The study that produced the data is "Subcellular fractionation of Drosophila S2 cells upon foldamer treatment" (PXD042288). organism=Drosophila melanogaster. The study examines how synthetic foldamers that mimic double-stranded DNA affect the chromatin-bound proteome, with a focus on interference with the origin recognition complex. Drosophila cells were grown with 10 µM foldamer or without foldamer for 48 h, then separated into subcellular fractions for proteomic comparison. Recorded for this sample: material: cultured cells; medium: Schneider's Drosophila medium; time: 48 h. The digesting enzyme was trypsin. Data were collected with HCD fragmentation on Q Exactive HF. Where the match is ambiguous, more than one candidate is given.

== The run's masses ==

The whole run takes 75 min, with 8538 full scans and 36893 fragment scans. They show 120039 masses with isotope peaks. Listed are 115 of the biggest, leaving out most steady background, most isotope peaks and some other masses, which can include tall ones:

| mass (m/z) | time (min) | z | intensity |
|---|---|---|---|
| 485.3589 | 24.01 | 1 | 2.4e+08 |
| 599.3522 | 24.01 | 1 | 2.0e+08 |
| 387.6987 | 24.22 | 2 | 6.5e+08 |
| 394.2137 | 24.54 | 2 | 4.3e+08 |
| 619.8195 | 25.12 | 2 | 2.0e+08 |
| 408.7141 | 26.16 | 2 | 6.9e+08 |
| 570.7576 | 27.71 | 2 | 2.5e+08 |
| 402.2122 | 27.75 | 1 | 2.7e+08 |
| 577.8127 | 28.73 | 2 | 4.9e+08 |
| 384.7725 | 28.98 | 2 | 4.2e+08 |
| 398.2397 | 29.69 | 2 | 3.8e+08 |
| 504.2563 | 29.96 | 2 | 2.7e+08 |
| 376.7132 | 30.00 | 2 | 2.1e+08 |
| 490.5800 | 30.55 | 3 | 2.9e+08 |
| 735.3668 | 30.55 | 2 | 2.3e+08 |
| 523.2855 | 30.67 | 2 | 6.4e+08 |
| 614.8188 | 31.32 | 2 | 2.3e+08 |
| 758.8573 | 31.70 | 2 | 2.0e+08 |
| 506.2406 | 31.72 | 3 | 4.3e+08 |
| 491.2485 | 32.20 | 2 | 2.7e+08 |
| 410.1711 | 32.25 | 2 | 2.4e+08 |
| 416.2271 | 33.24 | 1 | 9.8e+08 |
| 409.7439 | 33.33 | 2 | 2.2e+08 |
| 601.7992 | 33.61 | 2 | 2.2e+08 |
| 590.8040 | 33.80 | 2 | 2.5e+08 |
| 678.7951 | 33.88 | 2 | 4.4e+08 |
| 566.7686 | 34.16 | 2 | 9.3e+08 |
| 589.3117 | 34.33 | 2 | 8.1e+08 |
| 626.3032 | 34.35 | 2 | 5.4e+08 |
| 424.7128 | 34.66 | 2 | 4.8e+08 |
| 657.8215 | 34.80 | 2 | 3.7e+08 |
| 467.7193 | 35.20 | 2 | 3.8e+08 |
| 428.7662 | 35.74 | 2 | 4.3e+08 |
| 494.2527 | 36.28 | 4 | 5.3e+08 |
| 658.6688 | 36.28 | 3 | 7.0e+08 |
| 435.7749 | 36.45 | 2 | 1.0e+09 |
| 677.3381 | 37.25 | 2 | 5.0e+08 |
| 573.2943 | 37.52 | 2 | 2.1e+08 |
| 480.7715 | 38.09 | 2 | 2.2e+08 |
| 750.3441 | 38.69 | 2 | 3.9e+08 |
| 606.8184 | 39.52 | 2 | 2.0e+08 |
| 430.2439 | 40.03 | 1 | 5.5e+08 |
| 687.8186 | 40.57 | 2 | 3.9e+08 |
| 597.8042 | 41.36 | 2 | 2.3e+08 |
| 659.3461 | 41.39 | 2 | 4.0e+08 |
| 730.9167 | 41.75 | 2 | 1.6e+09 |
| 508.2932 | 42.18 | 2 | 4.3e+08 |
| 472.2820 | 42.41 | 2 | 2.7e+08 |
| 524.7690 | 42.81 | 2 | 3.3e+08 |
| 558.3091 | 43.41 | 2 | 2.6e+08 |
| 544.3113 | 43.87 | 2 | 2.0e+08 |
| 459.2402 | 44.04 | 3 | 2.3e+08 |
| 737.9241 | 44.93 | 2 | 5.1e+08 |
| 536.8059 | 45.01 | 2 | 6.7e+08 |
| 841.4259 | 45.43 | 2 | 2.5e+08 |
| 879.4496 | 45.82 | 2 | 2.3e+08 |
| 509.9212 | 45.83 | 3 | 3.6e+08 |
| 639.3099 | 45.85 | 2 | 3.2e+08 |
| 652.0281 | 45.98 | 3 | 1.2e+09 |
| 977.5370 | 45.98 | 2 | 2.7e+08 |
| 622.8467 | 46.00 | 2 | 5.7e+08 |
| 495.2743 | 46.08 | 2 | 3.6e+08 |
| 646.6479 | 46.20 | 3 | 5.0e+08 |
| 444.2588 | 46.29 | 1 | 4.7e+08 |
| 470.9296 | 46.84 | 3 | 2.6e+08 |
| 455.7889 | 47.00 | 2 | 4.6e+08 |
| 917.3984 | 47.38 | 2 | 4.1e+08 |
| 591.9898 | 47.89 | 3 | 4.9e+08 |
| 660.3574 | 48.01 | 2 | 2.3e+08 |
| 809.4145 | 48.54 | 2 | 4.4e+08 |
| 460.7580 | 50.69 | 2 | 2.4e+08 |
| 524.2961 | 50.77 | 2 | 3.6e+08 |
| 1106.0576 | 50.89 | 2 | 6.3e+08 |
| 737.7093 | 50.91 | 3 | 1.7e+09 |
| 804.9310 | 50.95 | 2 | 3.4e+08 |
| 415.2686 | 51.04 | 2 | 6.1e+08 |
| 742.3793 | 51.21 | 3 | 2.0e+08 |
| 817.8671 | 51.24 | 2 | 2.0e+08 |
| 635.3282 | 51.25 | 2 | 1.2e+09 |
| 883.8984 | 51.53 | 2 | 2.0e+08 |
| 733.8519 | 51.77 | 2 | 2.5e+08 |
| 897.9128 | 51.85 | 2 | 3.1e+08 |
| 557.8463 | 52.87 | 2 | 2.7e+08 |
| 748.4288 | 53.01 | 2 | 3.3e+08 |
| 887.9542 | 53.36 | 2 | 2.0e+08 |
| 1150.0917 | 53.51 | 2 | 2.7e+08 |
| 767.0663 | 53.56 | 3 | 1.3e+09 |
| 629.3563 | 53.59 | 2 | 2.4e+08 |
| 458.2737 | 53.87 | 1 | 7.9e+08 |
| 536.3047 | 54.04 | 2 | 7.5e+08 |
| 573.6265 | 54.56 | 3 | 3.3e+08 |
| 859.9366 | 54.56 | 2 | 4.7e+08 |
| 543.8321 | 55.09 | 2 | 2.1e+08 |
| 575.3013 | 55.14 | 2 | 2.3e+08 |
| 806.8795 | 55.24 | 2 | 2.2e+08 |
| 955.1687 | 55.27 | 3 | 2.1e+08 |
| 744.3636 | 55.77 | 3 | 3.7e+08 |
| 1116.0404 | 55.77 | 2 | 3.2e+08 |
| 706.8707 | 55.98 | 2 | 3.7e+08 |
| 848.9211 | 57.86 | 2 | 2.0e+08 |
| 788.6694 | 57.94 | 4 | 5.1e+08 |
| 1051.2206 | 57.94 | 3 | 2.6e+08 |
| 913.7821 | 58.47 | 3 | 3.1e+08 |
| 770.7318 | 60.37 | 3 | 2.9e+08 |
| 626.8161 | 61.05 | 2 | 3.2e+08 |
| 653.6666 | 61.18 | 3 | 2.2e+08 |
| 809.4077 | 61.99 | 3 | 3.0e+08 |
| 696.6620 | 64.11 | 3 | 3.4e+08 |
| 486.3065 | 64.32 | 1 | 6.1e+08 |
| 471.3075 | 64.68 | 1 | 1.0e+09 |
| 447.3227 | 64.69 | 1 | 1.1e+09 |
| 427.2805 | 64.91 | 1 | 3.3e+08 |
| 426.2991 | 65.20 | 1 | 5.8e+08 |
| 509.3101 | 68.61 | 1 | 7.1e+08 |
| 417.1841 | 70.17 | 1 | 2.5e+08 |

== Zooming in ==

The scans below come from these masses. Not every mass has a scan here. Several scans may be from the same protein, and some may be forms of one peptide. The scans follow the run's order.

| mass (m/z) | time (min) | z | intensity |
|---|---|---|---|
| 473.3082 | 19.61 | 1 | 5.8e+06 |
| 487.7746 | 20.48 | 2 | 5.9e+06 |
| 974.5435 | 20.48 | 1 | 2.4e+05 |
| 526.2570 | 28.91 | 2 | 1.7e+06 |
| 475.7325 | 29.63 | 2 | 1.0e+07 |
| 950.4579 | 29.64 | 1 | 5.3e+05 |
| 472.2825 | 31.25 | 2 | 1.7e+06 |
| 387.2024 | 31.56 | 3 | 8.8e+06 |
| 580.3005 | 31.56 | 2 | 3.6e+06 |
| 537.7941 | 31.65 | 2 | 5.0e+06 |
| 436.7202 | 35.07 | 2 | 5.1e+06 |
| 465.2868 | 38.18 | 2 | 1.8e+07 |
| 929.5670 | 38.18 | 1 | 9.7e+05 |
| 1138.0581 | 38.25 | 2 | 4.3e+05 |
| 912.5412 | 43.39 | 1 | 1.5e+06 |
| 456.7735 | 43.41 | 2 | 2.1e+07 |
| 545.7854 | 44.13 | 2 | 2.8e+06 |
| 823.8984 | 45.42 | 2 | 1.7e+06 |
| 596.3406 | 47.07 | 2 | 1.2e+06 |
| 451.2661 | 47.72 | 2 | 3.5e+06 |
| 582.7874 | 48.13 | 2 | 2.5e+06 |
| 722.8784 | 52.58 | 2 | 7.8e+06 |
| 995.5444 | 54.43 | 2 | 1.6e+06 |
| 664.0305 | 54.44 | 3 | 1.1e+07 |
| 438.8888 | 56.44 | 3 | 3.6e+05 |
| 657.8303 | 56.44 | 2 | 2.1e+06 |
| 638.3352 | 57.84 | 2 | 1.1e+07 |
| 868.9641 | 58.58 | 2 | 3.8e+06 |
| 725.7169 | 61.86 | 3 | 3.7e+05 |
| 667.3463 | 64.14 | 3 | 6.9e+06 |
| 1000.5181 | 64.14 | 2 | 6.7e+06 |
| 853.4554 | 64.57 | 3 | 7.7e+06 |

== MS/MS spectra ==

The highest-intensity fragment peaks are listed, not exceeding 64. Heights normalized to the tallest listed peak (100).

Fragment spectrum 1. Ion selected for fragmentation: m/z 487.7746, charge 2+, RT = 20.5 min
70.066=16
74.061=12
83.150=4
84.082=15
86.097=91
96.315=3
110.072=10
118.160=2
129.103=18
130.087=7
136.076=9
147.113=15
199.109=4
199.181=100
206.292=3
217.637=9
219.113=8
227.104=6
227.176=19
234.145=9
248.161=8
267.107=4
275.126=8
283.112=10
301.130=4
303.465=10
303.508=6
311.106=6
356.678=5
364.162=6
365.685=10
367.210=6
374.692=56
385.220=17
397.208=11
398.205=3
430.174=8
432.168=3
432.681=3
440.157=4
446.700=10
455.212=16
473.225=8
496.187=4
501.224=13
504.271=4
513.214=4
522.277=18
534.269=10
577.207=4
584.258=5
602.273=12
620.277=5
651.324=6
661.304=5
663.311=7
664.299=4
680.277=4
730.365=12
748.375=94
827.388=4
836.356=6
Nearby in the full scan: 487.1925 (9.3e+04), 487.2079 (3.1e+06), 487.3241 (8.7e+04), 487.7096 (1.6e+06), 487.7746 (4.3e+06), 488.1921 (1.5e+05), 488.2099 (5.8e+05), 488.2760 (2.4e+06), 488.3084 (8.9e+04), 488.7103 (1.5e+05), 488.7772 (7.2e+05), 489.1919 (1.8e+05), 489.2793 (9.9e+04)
Matched peaks:
mz,ion
147.11,y1
248.16,y2
385.22,y3
522.28,y4
651.32,y5
748.38,y6
374.69,y6++
227.18,b2
129.10,y1-H2O
130.09,y1-NH3
367.21,y3-H2O
504.27,y4-H2O
730.37,y6-H2O
365.69,y6-H2O++
199.18,a2
199.11,int. PE-CO
227.10,int. PE
267.11,int. EH
275.13,int. HH
364.16,int. PEH
501.22,int. PEHH
602.27,int. PEHHT
70.07,imm. P
74.06,imm. T
84.08,imm. K-NH3
86.10,imm. L/I
110.07,imm. H
Assignment: IIPEHHTK [0.99]
From: Valine--tRNA ligase (ValRS, A0A0B4KF06)
Likely also present: M[Oxidation]YEHYSK [z=2] - y2 234.15, b2 311.11, y3 397.21, y4 534.27, b4 577.21, y5 663.31

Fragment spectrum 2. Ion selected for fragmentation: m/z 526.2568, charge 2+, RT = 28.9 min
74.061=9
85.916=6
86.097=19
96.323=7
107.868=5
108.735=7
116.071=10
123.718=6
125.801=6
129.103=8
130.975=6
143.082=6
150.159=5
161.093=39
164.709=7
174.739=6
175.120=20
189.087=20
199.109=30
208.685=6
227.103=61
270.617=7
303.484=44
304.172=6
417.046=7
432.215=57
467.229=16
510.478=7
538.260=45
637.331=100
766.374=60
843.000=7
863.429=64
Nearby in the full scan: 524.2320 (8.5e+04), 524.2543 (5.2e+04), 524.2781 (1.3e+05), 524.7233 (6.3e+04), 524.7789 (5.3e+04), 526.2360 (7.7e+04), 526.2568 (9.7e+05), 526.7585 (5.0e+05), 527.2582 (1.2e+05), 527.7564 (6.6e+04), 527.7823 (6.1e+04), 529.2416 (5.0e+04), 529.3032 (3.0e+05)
Matched peaks:
mz,ion
175.12,y1
467.23,y3
538.26,y4
637.33,y5
766.37,y6
863.43,y7
432.22,y7++
189.09,b2
74.06,a1
161.09,a2
199.11,int. PE-CO
227.10,int. PE
Assignment: TSPEVAYER [0.99]
From: Deoxynucleoside kinase (dnk, Q9XZT6)

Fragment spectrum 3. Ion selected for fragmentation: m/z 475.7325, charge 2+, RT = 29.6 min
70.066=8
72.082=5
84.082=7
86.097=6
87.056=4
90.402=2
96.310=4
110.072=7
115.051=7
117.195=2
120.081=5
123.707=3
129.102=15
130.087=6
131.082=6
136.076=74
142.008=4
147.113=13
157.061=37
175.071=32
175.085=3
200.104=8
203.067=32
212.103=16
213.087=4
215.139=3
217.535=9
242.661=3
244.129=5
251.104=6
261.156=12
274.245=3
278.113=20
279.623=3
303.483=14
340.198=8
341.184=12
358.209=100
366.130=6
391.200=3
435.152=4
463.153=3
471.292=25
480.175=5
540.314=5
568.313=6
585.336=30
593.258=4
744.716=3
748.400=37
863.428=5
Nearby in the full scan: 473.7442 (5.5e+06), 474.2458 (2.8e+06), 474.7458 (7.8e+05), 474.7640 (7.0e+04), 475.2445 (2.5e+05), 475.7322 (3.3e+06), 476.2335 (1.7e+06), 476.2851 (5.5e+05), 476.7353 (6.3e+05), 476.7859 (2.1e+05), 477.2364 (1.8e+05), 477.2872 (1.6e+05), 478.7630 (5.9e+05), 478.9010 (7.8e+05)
Matched peaks:
mz,ion
147.11,y1
261.16,y2
358.21,y3
471.29,y4
585.34,y5
748.40,y6
863.43,y7
203.07,b2
366.13,b3
480.18,b4
593.26,b5
129.10,y1-H2O
130.09,y1-NH3
244.13,y2-NH3
340.20,y3-H2O
341.18,y3-NH3
568.31,y5-NH3
175.07,a2
212.10,int. PN
278.11,int. YN
391.20,int. YNL
70.07,imm. P
84.08,imm. K-NH3
86.10,imm. L/I
87.06,imm. N
136.08,imm. Y
Assignment: SDYNLPNK [0.99]
From: Valine--tRNA ligase (ValRS, A0A0B4KF06)

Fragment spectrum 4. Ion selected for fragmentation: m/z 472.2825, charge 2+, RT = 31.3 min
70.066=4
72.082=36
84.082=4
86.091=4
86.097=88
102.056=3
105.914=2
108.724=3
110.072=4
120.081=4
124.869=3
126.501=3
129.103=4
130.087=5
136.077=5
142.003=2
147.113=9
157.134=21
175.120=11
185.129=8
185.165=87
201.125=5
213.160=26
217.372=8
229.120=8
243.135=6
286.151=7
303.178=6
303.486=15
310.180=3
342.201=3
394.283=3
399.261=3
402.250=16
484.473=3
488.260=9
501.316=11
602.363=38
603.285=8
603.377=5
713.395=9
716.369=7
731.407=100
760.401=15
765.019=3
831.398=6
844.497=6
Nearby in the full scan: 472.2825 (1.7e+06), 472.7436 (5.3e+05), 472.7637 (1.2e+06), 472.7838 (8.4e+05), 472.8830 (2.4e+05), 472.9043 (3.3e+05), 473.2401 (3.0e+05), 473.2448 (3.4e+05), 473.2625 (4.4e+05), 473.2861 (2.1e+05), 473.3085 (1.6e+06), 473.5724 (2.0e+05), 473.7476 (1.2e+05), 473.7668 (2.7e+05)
Matched peaks:
mz,ion
175.12,y1
303.18,y2
402.25,y3
501.32,y4
602.36,y5
731.41,y6
844.50,y7
213.16,b2
342.20,b3
286.15,y2-NH3
713.40,y6-H2O
185.17,a2
201.13,int. TV
243.14,int. IE
72.08,imm. V
86.10,imm. L/I
102.06,imm. E
Assignment: VIETVVQR [0.99]
From: procollagen-proline 4-dioxygenase (PH4alphaEFB, Q9VA69)

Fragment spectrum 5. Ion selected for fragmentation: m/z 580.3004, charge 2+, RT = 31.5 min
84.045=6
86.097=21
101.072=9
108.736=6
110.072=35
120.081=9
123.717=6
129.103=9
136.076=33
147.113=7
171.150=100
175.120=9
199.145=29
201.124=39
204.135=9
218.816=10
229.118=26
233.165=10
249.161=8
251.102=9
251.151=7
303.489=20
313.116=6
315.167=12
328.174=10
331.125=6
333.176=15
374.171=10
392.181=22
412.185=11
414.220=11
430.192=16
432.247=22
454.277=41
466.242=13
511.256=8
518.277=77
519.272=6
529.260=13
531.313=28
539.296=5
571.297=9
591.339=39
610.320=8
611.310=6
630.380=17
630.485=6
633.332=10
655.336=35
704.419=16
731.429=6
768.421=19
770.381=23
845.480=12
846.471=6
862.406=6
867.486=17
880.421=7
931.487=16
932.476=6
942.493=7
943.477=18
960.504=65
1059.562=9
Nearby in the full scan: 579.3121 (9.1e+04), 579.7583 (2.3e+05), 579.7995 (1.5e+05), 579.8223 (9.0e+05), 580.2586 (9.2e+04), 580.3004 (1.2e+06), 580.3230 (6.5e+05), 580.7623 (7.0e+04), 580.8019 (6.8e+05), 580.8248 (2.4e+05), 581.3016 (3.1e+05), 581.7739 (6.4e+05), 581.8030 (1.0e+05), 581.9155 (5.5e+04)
Matched peaks:
mz,ion
175.12,y1
518.28,y4
655.34,y5
328.17,y5++
768.42,y6
931.49,y7
466.24,y7++
229.12,b2
392.18,b3
454.28,y4-CH4SO
591.34,y5-CH4SO
704.42,y6-CH4SO
867.49,y7-CH4SO
374.17,b3-H2O
201.12,a2
571.30,precursor-H2O++
84.05,imm. E-H2O
86.10,imm. L/I
110.07,imm. H
136.08,imm. Y
Assignment: EVYLHPM[Oxidation]VR [0.99]
From: Valine--tRNA ligase (ValRS, A0A0B4KF06)

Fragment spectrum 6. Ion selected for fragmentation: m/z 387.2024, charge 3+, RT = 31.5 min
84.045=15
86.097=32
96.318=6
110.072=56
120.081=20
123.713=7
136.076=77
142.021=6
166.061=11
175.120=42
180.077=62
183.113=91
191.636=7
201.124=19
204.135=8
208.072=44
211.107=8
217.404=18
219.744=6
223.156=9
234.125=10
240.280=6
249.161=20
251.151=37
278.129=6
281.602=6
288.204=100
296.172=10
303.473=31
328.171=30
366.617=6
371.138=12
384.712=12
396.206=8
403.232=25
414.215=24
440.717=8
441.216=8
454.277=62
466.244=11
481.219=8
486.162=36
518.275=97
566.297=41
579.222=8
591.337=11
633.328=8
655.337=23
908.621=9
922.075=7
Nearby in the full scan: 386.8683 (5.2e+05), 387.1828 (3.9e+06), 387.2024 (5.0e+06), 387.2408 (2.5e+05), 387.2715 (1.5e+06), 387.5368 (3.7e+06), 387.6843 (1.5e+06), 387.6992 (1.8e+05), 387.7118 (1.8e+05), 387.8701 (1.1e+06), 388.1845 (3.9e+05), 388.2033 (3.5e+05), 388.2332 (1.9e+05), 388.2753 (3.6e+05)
The same neutral mass as scan 5, at another charge and at about the same time. Recurring here: scan 5's y1, y4, y5, y5++ and y7++.
Matched peaks:
mz,ion
175.12,y1
518.28,y4
655.34,y5
328.17,y5++
384.71,y6++
466.24,y7++
454.28,y4-CH4SO
591.34,y5-CH4SO
296.17,y5-CH4SO++
211.11,b2-H2O
201.12,a2
414.22,int. YLH
84.05,imm. E-H2O
86.10,imm. L/I
110.07,imm. H
136.08,imm. Y
Assignment: EVYLHPM[Oxidation]VR [0.99]
From: Valine--tRNA ligase (ValRS, A0A0B4KF06)

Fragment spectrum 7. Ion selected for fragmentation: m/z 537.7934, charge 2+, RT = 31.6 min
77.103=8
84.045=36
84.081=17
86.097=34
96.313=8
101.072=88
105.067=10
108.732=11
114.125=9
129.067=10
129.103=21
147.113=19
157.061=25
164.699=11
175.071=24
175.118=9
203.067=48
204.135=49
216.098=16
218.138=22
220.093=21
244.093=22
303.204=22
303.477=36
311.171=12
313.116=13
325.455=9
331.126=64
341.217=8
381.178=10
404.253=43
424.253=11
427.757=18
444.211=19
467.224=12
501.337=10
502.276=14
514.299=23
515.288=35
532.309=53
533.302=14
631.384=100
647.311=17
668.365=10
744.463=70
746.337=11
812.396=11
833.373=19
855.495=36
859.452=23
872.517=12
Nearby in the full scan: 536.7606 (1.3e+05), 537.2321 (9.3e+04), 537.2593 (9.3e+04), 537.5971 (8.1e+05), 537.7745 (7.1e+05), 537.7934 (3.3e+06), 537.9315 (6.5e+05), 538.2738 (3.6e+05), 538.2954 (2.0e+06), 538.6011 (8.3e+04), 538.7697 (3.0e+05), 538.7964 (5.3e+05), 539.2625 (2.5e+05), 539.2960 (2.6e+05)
Matched peaks:
mz,ion
147.11,y1
204.14,y2
303.20,y3
404.25,y4
532.31,y5
631.38,y6
744.46,y7
872.52,y8
203.07,b2
331.13,b3
444.21,b4
129.10,y1-H2O
514.30,y5-H2O
515.29,y5-NH3
855.50,y8-NH3
427.76,y8-H2O++
313.12,b3-H2O
175.07,a2
216.10,int. DQ-CO
244.09,int. DQ
341.22,int. QLV
84.05,imm. Q-NH3
84.08,imm. K-NH3
86.10,imm. L/I
101.07,imm. Q
Assignment: SDQLVQTVGK [0.99]
From: Valine--tRNA ligase (ValRS, A0A0B4KF06)

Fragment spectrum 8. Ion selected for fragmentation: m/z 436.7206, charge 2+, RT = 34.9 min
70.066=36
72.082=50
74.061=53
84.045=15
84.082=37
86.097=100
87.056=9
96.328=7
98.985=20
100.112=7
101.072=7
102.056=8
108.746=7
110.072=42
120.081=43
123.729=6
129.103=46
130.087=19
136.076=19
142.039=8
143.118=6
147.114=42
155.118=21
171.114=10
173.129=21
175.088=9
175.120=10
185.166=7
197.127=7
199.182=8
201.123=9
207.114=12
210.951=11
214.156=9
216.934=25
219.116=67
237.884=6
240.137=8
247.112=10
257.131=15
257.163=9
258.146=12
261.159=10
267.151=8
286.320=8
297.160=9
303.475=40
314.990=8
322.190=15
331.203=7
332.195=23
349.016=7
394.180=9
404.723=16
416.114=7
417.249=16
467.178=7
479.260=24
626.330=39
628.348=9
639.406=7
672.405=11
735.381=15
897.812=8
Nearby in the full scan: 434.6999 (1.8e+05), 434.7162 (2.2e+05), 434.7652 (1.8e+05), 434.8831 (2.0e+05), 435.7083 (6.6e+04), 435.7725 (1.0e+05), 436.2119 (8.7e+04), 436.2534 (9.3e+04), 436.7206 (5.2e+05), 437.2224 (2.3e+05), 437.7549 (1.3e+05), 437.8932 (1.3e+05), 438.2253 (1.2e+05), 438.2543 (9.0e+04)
Matched peaks:
mz,ion
147.11,y1
332.20,y3
479.26,y4
240.14,y4++
626.33,y5
247.11,b2
394.18,b3
129.10,y1-H2O
130.09,y1-NH3
257.16,y2-H2O
258.15,y2-NH3
219.12,a2
404.72,precursor-CH4SO++
72.08,imm. V
84.05,imm. Q-NH3
84.08,imm. K-NH3
101.07,imm. Q
120.08,imm. F
Assignment: M[Oxidation]VFFGQK [0.98]
From: Valine--tRNA ligase (ValRS, A0A0B4KF06)

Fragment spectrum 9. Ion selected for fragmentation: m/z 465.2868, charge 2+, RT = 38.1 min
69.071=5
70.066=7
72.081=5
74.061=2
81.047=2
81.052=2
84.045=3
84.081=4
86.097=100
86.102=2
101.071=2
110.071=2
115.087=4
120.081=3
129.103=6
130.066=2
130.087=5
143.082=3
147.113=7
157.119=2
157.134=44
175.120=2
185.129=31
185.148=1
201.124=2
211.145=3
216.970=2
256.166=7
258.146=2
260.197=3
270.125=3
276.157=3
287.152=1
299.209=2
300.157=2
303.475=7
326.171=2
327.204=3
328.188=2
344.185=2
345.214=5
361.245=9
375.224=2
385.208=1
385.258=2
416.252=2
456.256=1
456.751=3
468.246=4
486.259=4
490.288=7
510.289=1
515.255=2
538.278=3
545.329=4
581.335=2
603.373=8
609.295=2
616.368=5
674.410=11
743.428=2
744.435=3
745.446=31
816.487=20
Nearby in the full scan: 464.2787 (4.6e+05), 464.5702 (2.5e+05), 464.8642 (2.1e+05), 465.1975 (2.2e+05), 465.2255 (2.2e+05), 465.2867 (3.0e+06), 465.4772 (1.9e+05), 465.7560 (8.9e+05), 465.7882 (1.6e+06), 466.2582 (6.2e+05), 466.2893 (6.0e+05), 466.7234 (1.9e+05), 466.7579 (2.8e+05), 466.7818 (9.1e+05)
Matched peaks:
mz,ion
147.11,y1
260.20,y2
361.25,y3
490.29,y4
603.37,y5
674.41,y6
745.45,y7
816.49,y8
185.13,b2
256.17,b3
327.20,b4
129.10,y1-H2O
130.09,y1-NH3
157.13,a2
299.21,a4
115.09,int. AA-CO
143.08,int. AA
326.17,int. IET-H2O
344.19,int. IET
385.21,int. AAIE
74.06,imm. T
84.05,imm. E-H2O
84.08,imm. K-NH3
86.10,imm. L/I
Assignment: IAAAIETLK [0.99]
From: Valine--tRNA ligase (ValRS, A0A0B4KF06)

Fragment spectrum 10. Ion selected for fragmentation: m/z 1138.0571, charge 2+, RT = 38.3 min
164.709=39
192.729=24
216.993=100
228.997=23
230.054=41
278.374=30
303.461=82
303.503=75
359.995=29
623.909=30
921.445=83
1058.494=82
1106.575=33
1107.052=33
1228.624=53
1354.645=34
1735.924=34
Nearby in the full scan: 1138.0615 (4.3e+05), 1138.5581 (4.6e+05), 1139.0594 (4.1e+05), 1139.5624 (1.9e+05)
Matched peaks:
mz,ion
921.45,y7
1058.49,y8
1228.62,y10
1354.65,b13
Assignment: IETM[Oxidation]LGDTAVAVHPQDDRYK [0.60]
From: Valine--tRNA ligase (ValRS, A0A0B4KF06), if the peptide is right

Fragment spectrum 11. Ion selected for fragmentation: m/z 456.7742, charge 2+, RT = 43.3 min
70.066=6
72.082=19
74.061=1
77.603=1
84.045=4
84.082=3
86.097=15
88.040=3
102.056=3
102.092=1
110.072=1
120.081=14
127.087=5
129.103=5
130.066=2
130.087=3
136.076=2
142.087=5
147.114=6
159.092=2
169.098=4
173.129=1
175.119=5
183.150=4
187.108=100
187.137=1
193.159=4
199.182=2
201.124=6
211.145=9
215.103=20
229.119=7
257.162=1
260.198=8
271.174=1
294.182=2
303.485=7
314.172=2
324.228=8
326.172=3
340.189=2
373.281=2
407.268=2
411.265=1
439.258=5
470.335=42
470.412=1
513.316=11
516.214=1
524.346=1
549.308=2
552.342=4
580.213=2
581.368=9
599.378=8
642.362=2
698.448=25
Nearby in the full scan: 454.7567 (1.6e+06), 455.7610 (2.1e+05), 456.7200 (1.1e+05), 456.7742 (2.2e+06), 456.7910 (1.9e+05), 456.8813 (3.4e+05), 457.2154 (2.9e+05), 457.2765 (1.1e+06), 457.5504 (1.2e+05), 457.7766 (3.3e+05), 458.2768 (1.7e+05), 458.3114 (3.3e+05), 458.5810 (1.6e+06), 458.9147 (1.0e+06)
Matched peaks:
mz,ion
147.11,y1
260.20,y2
373.28,y3
470.34,y4
599.38,y5
698.45,y6
215.10,b2
314.17,b3
129.10,y1-H2O
130.09,y1-NH3
581.37,y5-H2O
88.04,a1
187.11,a2
183.15,int. PL-CO
201.12,int. VE-CO
211.15,int. PL
229.12,int. VE
324.23,int. PLI
326.17,int. VEP
340.19,int. EPL
439.26,int. VEPL
70.07,imm. P
72.08,imm. V
84.05,imm. E-H2O
84.08,imm. K-NH3
86.10,imm. L/I
102.06,imm. E
Assignment: DVVEPLIK [0.99]
From: Valine--tRNA ligase (ValRS, A0A0B4KF06)

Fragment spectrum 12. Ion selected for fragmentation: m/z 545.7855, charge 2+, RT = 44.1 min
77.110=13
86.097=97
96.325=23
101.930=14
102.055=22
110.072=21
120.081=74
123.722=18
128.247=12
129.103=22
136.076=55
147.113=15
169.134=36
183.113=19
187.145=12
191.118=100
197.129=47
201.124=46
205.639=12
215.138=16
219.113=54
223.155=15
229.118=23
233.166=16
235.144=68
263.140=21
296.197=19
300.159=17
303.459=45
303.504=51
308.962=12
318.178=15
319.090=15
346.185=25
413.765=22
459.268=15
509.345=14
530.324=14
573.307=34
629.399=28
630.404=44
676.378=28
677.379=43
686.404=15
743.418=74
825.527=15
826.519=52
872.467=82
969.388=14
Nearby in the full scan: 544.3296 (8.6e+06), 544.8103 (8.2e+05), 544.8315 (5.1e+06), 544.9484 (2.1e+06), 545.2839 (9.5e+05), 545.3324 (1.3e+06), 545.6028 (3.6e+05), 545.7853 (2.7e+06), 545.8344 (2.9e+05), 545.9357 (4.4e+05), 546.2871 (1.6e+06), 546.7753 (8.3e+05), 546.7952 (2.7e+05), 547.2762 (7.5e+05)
Matched peaks:
mz,ion
346.19,y3
459.27,y4
573.31,y5
686.40,y6
743.42,y7
872.47,y8
219.11,b2
191.12,a2
300.16,int. EGL
86.10,imm. L/I
102.06,imm. E
120.08,imm. F
Assignment: AFEGLNLGNR [0.99]
From: procollagen-proline 4-dioxygenase (PH4alphaEFB, Q9VA69)

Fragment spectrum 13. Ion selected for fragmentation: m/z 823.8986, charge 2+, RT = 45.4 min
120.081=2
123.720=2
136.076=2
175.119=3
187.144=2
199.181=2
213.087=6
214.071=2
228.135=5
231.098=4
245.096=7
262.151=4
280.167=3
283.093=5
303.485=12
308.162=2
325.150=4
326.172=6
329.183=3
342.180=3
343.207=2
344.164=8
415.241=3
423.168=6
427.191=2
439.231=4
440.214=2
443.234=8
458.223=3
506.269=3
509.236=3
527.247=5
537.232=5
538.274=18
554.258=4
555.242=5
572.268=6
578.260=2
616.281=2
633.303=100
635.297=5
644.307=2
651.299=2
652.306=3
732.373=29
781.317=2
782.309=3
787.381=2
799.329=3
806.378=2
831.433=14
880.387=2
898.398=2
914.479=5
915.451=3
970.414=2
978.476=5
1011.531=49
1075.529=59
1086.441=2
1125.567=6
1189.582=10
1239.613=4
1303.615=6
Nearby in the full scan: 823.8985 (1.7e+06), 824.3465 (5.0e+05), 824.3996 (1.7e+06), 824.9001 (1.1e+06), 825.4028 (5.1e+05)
Matched peaks:
mz,ion
175.12,y1
262.15,y2
423.17,y3
633.30,y5
732.37,y6
831.43,y7
978.48,y8
1075.53,y9
1189.58,y10
1303.62,y11
652.31,y11++
231.10,b2
458.22,b4
572.27,b5
616.28,y5-NH3
914.48,y8-CH4SO
1011.53,y9-CH4SO
1125.57,y10-CH4SO
1239.61,y11-CH4SO
213.09,b2-H2O
326.17,b3-H2O
440.21,b4-H2O
554.26,b5-H2O
555.24,b5-NH3
799.33,b7-NH3
898.40,b8-NH3
228.14,int. LN
245.10,int. PM[+15.9949]
329.18,int. TLN
342.18,int. LNN
344.16,int. PM[+15.9949]V
439.23,int. LNNP
443.23,int. PM[+15.9949]VV
Assignment: ETLNNPM[+15.9949]VVPIC[+58.0055]SR [0.90]
From: Valine--tRNA ligase (ValRS, A0A0B4KF06)

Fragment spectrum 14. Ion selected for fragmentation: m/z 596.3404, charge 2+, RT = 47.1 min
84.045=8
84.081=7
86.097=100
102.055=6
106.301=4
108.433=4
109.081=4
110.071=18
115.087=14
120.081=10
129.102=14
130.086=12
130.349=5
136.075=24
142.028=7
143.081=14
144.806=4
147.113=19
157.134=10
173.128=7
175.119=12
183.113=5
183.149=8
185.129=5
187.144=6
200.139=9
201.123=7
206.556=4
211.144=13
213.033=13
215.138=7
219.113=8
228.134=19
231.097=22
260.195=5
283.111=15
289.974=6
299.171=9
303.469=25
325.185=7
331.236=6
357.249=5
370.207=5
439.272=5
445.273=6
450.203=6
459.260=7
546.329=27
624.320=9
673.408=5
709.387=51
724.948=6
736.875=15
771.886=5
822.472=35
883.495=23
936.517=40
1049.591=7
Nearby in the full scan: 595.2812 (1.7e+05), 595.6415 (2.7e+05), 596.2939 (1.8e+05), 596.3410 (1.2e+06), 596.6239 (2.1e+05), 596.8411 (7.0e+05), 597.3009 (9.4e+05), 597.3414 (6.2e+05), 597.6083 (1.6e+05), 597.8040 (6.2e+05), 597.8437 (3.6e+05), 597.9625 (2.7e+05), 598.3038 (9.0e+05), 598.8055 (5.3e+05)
Matched peaks:
mz,ion
147.11,y1
260.20,y2
331.24,y3
445.27,y4
546.33,y5
709.39,y6
822.47,y7
936.52,y8
1049.59,y9
143.08,b2
370.21,b4
129.10,y1-H2O
130.09,y1-NH3
115.09,a2
157.13,int. AL-CO
185.13,int. AL
200.14,int. LN-CO
228.13,int. LN
299.17,int. ALN
84.08,imm. K-NH3
86.10,imm. L/I
136.08,imm. Y
Assignment: AALNLYTNALK [0.99]
From: N-terminal amino-acid N(alpha)-acetyltransferase NatA (vnc, Q9VT75)

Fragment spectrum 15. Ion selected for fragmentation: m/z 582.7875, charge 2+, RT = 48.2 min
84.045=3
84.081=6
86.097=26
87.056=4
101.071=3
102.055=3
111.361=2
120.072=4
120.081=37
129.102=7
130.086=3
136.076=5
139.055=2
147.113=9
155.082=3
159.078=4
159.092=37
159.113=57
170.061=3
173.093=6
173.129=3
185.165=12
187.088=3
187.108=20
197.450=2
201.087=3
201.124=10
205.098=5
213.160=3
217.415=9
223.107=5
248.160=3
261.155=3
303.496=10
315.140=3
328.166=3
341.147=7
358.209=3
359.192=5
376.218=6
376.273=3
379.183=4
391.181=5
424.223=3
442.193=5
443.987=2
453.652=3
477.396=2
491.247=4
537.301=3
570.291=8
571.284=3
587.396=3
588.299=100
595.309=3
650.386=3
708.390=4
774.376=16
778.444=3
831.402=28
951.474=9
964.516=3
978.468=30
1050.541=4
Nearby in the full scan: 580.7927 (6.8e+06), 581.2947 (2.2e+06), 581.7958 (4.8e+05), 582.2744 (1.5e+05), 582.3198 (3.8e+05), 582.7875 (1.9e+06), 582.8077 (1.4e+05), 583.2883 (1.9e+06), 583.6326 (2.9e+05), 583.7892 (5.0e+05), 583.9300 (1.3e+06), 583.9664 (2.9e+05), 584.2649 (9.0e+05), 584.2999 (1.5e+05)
Matched peaks:
mz,ion
147.11,y1
248.16,y2
376.22,y3
491.25,y4
588.30,y5
774.38,y6
831.40,y7
978.47,y8
187.11,b2
129.10,y1-H2O
130.09,y1-NH3
358.21,y3-H2O
359.19,y3-NH3
570.29,y5-H2O
379.18,y6-NH3++
159.11,a2
205.10,int. FG
341.15,int. PDQ
442.19,int. PDQT
84.05,imm. Q-NH3
84.08,imm. K-NH3
101.07,imm. Q
120.08,imm. F
159.09,imm. W
Assignment: SVFGWPDQTK [0.99]
From: Valine--tRNA ligase (ValRS, A0A0B4KF06)

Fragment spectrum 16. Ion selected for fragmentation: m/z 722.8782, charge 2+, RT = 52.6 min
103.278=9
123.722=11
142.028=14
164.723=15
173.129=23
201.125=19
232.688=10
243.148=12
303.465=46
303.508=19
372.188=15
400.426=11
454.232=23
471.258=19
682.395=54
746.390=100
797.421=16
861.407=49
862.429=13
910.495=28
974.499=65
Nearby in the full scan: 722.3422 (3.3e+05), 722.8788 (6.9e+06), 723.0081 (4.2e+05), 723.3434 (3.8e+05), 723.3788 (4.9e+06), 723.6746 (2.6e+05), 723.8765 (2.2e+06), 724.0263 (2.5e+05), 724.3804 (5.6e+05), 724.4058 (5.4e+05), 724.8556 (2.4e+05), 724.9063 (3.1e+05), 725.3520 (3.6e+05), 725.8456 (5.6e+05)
Matched peaks:
mz,ion
746.39,y6
861.41,y7
974.50,y8
201.13,b2
372.19,b4
471.26,b5
682.40,y6-CH4SO
797.42,y7-CH4SO
454.23,b5-NH3
173.13,a2
Assignment: SLGNVIDPM[Oxidation]DVIR [0.90]
From: Valine--tRNA ligase (ValRS, A0A0B4KF06)

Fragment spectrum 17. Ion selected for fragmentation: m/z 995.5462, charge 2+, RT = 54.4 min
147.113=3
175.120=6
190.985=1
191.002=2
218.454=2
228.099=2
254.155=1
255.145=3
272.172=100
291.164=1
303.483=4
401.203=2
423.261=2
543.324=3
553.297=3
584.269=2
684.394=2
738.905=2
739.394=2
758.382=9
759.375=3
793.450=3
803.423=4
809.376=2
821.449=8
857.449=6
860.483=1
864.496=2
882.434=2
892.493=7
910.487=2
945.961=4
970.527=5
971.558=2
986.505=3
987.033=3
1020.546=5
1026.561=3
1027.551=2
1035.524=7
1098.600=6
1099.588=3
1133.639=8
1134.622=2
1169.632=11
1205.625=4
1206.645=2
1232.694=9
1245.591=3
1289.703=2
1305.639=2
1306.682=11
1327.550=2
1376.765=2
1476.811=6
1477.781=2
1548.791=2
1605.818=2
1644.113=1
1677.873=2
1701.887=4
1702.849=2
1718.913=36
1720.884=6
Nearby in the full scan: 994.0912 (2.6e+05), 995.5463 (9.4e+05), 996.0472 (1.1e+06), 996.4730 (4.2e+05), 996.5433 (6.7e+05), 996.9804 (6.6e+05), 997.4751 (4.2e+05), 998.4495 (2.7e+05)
Matched peaks:
mz,ion
175.12,y1
272.17,y2
758.38,y7
857.45,y8
970.53,y9
1098.60,y10
1169.63,y11
1306.68,y12
1476.81,y14
738.91,y14++
1605.82,y15
803.42,y15++
910.49,y17++
684.39,b7
821.45,b8
892.49,b9
1020.55,b10
1133.64,b11
1232.69,b12
1289.70,b13
1376.77,b14
1718.91,b17
255.15,y2-NH3
254.16,b3-H2O
553.30,b6-H2O
793.45,b16-H2O++
1701.89,b17-NH3
864.50,a9
987.03,precursor-NH3++
401.20,int. TLEG
Assignment: GITLEGLHAQLVGSNLDPR [0.90]
From: Valine--tRNA ligase (ValRS, A0A0B4KF06)

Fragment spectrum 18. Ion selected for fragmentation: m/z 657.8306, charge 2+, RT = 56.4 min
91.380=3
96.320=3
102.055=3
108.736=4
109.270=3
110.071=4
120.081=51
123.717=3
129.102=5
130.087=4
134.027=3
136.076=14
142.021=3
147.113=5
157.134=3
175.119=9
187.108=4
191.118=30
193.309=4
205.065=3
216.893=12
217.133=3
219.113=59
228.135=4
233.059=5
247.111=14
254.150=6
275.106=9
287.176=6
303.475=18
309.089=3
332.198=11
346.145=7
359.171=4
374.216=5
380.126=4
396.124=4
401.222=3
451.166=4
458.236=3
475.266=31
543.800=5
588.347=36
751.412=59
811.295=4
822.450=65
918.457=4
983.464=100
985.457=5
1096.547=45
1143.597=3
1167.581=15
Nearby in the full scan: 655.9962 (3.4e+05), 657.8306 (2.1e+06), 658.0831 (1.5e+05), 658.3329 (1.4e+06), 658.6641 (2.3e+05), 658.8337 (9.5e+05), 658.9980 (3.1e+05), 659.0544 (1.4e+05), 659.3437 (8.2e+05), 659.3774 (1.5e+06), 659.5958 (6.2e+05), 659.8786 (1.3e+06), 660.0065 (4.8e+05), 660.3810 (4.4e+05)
Matched peaks:
mz,ion
175.12,y1
374.22,y3
475.27,y4
588.35,y5
751.41,y6
822.45,y7
983.46,y8
1096.55,y9
1167.58,y10
219.11,b2
332.20,b3
458.24,y4-NH3
191.12,a2
205.07,int. C[+58.0055]A-CO
233.06,int. C[+58.0055]A
247.11,int. LC[+58.0055]-CO
275.11,int. LC[+58.0055]
346.15,int. ALC[+58.0055]
396.12,int. C[+58.0055]AY
120.08,imm. F
136.08,imm. Y
Assignment: FALC[+58.0055]AYITQAR [0.90]
From: Valine--tRNA ligase (ValRS, A0A0B4KF06)

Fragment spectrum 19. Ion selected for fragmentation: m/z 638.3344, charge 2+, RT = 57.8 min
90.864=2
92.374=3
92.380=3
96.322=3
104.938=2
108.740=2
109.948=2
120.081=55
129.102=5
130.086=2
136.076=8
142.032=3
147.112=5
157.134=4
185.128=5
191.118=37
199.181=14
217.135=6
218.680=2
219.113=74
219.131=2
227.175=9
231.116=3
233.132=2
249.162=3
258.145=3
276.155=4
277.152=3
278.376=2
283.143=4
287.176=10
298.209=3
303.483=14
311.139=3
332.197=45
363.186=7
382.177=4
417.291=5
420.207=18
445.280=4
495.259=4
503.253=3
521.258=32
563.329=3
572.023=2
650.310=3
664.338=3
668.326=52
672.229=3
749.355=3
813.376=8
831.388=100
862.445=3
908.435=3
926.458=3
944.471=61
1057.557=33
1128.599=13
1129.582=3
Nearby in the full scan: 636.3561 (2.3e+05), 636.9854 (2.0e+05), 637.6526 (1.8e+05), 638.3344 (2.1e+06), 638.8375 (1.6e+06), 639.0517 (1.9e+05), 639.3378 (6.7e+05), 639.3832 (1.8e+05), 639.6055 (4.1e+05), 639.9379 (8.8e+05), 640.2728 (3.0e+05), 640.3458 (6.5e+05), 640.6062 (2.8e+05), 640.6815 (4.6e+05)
Matched peaks:
mz,ion
147.11,y1
276.16,y2
363.19,y3
420.21,y4
521.26,y5
668.33,y6
831.39,y7
944.47,y8
1057.56,y9
1128.60,y10
219.11,b2
332.20,b3
445.28,b4
129.10,y1-H2O
130.09,y1-NH3
258.15,y2-H2O
650.31,y6-H2O
813.38,y7-H2O
926.46,y8-H2O
191.12,a2
157.13,int. AL-CO
185.13,int. AL
199.18,int. LL-CO
227.18,int. LL
277.15,int. LY
283.14,int. YF-CO
311.14,int. YF
120.08,imm. F
136.08,imm. Y
Assignment: FALLYFTGSEK [0.99]
From: Valine--tRNA ligase (ValRS, A0A0B4KF06)

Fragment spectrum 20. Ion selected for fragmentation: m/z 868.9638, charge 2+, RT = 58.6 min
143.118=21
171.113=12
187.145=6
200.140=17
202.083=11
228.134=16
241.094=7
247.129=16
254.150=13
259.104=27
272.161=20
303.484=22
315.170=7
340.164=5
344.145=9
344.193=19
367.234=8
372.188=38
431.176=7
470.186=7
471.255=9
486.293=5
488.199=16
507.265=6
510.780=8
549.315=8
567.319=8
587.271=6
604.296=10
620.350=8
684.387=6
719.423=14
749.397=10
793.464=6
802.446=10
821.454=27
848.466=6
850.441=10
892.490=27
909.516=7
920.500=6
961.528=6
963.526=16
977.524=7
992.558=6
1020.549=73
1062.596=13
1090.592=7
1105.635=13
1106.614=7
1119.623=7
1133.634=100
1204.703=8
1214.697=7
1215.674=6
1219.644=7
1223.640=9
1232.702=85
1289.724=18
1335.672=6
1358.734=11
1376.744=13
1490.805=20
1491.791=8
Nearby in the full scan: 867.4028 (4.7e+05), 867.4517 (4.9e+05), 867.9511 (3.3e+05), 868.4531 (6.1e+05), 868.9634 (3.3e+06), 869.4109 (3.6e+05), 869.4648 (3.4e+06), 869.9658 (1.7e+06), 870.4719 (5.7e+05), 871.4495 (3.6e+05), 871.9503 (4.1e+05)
Relative to scan 17, the neutral mass is about 253.16 Da lighter. Shared peaks include scan 17's b7, b8, b9, b10, b11, b12, b13 and b14. Moved by the same mass: scan 17's y8 to 604.30 (y6 here), y14 to 1223.64 (y12 here).
Matched peaks:
mz,ion
247.13,y2
604.30,y6
1223.64,y12
171.11,b2
272.16,b3
684.39,b7
821.45,b8
892.49,b9
1020.55,b10
510.78,b10++
1133.63,b11
567.32,b11++
1232.70,b12
1289.72,b13
1376.74,b14
1490.81,b15
802.45,b16++
344.15,y3-NH3
431.18,y4-NH3
488.20,y5-NH3
587.27,y6-NH3
254.15,b3-H2O
367.23,b4-H2O
1214.70,b12-H2O
1215.67,b12-NH3
1358.73,b14-H2O
143.12,a2
992.56,a10
1105.64,a11
1204.70,a12
200.14,int. NL-CO
202.08,int. SN
228.13,int. NL
241.09,int. GSN-H2O
259.10,int. GSN
315.17,int. SNL
372.19,int. GSNL
Assignment: GITLEGLHAQLVGSNLD [0.99]
From: Valine--tRNA ligase (ValRS, A0A0B4KF06)

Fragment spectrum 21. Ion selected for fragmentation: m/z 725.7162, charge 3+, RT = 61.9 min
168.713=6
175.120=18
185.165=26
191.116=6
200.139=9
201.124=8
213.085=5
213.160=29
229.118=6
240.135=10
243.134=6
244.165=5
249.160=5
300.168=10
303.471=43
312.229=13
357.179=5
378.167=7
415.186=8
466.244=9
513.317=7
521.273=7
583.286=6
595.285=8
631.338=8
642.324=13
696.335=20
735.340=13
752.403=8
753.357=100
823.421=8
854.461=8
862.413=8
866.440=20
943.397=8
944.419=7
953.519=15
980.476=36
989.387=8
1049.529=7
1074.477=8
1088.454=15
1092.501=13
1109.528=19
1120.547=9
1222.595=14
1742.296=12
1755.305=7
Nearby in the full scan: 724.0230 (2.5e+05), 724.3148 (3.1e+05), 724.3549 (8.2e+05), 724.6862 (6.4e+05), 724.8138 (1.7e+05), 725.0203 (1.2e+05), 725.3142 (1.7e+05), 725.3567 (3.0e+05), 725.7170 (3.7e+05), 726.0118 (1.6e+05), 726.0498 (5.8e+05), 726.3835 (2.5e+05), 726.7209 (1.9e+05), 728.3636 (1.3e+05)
Matched peaks:
mz,ion
175.12,y1
466.24,y3
595.29,y4
696.34,y5
753.36,y6
866.44,y7
980.48,y8
1109.53,y9
213.16,b2
312.23,b3
735.34,y6-H2O
1092.50,y9-NH3
185.17,a2
201.12,int. LD-CO
229.12,int. LD
243.13,int. LE
357.18,int. NLE
415.19,int. LDAD
Assignment: VLVLDADLNLENIGTEYQR [0.99]
From: Deoxynucleoside kinase (dnk, Q9XZT6)

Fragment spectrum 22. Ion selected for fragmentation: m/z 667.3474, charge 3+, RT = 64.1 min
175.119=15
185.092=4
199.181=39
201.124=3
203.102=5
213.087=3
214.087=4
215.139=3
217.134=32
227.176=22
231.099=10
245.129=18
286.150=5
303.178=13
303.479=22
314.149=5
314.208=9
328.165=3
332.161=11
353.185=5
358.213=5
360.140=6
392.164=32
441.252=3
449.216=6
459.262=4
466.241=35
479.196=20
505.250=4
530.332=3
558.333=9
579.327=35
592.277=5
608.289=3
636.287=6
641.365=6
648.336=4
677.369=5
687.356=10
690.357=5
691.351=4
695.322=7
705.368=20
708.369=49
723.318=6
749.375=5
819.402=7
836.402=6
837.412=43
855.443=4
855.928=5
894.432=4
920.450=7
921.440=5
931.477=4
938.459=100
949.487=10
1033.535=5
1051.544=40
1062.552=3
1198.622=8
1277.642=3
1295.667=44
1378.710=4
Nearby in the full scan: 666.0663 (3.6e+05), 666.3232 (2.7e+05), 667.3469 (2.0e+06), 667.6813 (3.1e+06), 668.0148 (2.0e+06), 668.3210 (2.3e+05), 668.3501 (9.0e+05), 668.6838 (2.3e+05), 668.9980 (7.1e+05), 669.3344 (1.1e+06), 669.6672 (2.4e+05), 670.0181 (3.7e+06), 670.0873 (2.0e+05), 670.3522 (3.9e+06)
Matched peaks:
mz,ion
175.12,y1
303.18,y2
466.24,y3
579.33,y4
708.37,y5
837.41,y6
938.46,y7
1051.54,y8
1198.62,y9
1295.67,y10
648.34,y10++
227.18,b2
314.21,b3
558.33,b5
705.37,b6
949.49,b8
286.15,y2-NH3
449.22,y3-NH3
690.36,y5-H2O
819.40,y6-H2O
920.45,y7-H2O
921.44,y7-NH3
1033.54,y8-H2O
1378.71,y11-CH4SO
641.37,b6-CH4SO
687.36,b6-H2O
931.48,b8-H2O
199.18,a2
530.33,a5
677.37,a6
185.09,int. SP
201.12,int. LS
203.10,int. TE-CO
213.09,int. TE-H2O
215.14,int. IT
217.13,int. PF-CO
231.10,int. TE
245.13,int. PF
314.15,int. SPF-H2O
332.16,int. SPF
358.21,int. PFI
360.14,int. TEE
392.16,int. PFM[Oxidation]
459.26,int. PFIT
479.20,int. SPFM[Oxidation]
505.25,int. M[Oxidation]PFI
636.29,int. PFM[Oxidation]PF
749.38,int. PFM[Oxidation]PFI
Assignment: LLSPFM[Oxidation]PFITEELYQR [0.99]
From: Valine--tRNA ligase (ValRS, A0A0B4KF06)

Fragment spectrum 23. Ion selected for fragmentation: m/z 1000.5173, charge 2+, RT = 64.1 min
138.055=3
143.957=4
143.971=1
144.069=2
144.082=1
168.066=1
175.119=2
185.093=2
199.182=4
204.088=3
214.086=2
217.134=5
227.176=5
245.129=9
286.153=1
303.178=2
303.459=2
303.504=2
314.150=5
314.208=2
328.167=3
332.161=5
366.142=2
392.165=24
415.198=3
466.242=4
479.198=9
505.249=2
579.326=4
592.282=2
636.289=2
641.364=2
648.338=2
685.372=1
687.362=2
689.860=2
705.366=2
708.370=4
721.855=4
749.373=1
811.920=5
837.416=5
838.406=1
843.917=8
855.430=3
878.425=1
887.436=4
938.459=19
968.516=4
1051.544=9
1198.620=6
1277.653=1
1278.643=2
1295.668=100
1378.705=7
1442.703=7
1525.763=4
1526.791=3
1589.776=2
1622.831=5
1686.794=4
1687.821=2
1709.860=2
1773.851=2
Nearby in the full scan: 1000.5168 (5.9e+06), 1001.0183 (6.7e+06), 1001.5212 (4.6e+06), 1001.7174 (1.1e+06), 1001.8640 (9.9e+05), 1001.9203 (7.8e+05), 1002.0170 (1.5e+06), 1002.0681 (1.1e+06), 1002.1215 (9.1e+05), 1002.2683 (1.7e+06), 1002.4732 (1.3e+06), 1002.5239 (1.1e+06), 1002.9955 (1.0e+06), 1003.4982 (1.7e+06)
Same neutral mass as scan 22, at another charge and at about the same time. The peaks in common include that scan's y4, y5, y6, y7, y8, y9, y10 and y10++.
Matched peaks:
mz,ion
175.12,y1
303.18,y2
466.24,y3
579.33,y4
708.37,y5
837.42,y6
938.46,y7
1051.54,y8
1198.62,y9
1295.67,y10
648.34,y10++
1442.70,y11
721.86,y11++
1589.78,y12
843.92,y13++
1773.85,y14
887.44,y14++
227.18,b2
314.21,b3
705.37,b6
286.15,y2-NH3
1277.65,y10-H2O
1278.64,y10-NH3
1378.71,y11-CH4SO
689.86,y11-CH4SO++
1525.76,y12-CH4SO
1622.83,y13-CH4SO
811.92,y13-CH4SO++
1709.86,y14-CH4SO
855.43,y14-CH4SO++
878.43,y14-H2O++
641.36,b6-CH4SO
687.36,b6-H2O
199.18,a2
968.52,precursor-CH4SO++
185.09,int. SP
217.13,int. PF-CO
245.13,int. PF
314.15,int. SPF-H2O
332.16,int. SPF
392.17,int. PFM[Oxidation]
479.20,int. SPFM[Oxidation]
505.25,int. M[Oxidation]PFI
636.29,int. PFM[Oxidation]PF
749.37,int. PFM[Oxidation]PFI
Assignment: LLSPFM[Oxidation]PFITEELYQR [0.99]
From: Valine--tRNA ligase (ValRS, A0A0B4KF06)

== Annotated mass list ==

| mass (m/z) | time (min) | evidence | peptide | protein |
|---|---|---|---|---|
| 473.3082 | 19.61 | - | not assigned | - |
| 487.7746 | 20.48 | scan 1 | IIPEHHTK | ValRS |
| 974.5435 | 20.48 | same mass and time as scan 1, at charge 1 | IIPEHHTK | ValRS |
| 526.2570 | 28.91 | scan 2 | TSPEVAYER | dnk |
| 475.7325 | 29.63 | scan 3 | SDYNLPNK | ValRS |
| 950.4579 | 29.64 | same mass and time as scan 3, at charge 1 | SDYNLPNK | ValRS |
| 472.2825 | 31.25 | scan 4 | VIETVVQR | PH4alphaEFB |
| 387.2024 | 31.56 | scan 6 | EVYLHPM[Oxidation]VR | ValRS |
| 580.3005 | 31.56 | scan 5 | EVYLHPM[Oxidation]VR | ValRS |
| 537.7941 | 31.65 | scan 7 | SDQLVQTVGK | ValRS |
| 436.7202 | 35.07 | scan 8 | M[Oxidation]VFFGQK | ValRS |
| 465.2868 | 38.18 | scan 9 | IAAAIETLK | ValRS |
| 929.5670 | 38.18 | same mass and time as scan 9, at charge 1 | IAAAIETLK | ValRS |
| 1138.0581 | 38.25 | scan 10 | IETM[Oxidation]LGDTAVAVHPQDDRYK (uncertain) | ValRS, if the peptide is right |
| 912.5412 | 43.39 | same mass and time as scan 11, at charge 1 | DVVEPLIK | ValRS |
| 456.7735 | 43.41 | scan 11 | DVVEPLIK | ValRS |
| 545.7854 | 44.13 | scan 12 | AFEGLNLGNR | PH4alphaEFB |
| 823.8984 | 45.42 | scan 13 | ETLNNPM[+15.9949]VVPIC[+58.0055]SR | ValRS |
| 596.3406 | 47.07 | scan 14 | AALNLYTNALK | vnc |
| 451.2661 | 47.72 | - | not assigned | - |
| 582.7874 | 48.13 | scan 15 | SVFGWPDQTK | ValRS |
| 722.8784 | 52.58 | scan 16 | SLGNVIDPM[Oxidation]DVIR | ValRS |
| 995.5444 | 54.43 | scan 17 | GITLEGLHAQLVGSNLDPR | ValRS |
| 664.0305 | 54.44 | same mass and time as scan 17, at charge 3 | GITLEGLHAQLVGSNLDPR | ValRS |
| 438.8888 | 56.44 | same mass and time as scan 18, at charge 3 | FALC[+58.0055]AYITQAR | ValRS |
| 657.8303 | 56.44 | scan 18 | FALC[+58.0055]AYITQAR | ValRS |
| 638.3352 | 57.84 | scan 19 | FALLYFTGSEK | ValRS |
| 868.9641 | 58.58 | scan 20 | GITLEGLHAQLVGSNLD | ValRS |
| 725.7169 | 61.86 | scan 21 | VLVLDADLNLENIGTEYQR | dnk |
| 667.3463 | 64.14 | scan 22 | LLSPFM[Oxidation]PFITEELYQR | ValRS |
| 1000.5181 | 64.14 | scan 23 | LLSPFM[Oxidation]PFITEELYQR | ValRS |
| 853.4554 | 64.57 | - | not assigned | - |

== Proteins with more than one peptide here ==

- Scans 1, 3, 5, 6, 7, 8, 9, 11, 13, 15, 16, 17, 18, 19, 20, 22 and 23: 15 peptides of Valine--tRNA ligase (ValRS, A0A0B4KF06). These scans cover residues 444-457, 460-467, 492-499, 597-606, 631-637, 646-654, 664-695, 722-732, 757-767, 857-872, 917-924, 1000-1009 and 1045-1053 of its 1055 residues. Scan 10 may belong here too.
- Scans 2 and 21: 2 peptides of Deoxynucleoside kinase (dnk, Q9XZT6). These scans cover residues 155-163 and 202-220 of its 250 residues.
- Scans 4 and 12: 2 peptides of procollagen-proline 4-dioxygenase (PH4alphaEFB, Q9VA69). These scans cover residues 404-411 and 451-460 of its 550 residues.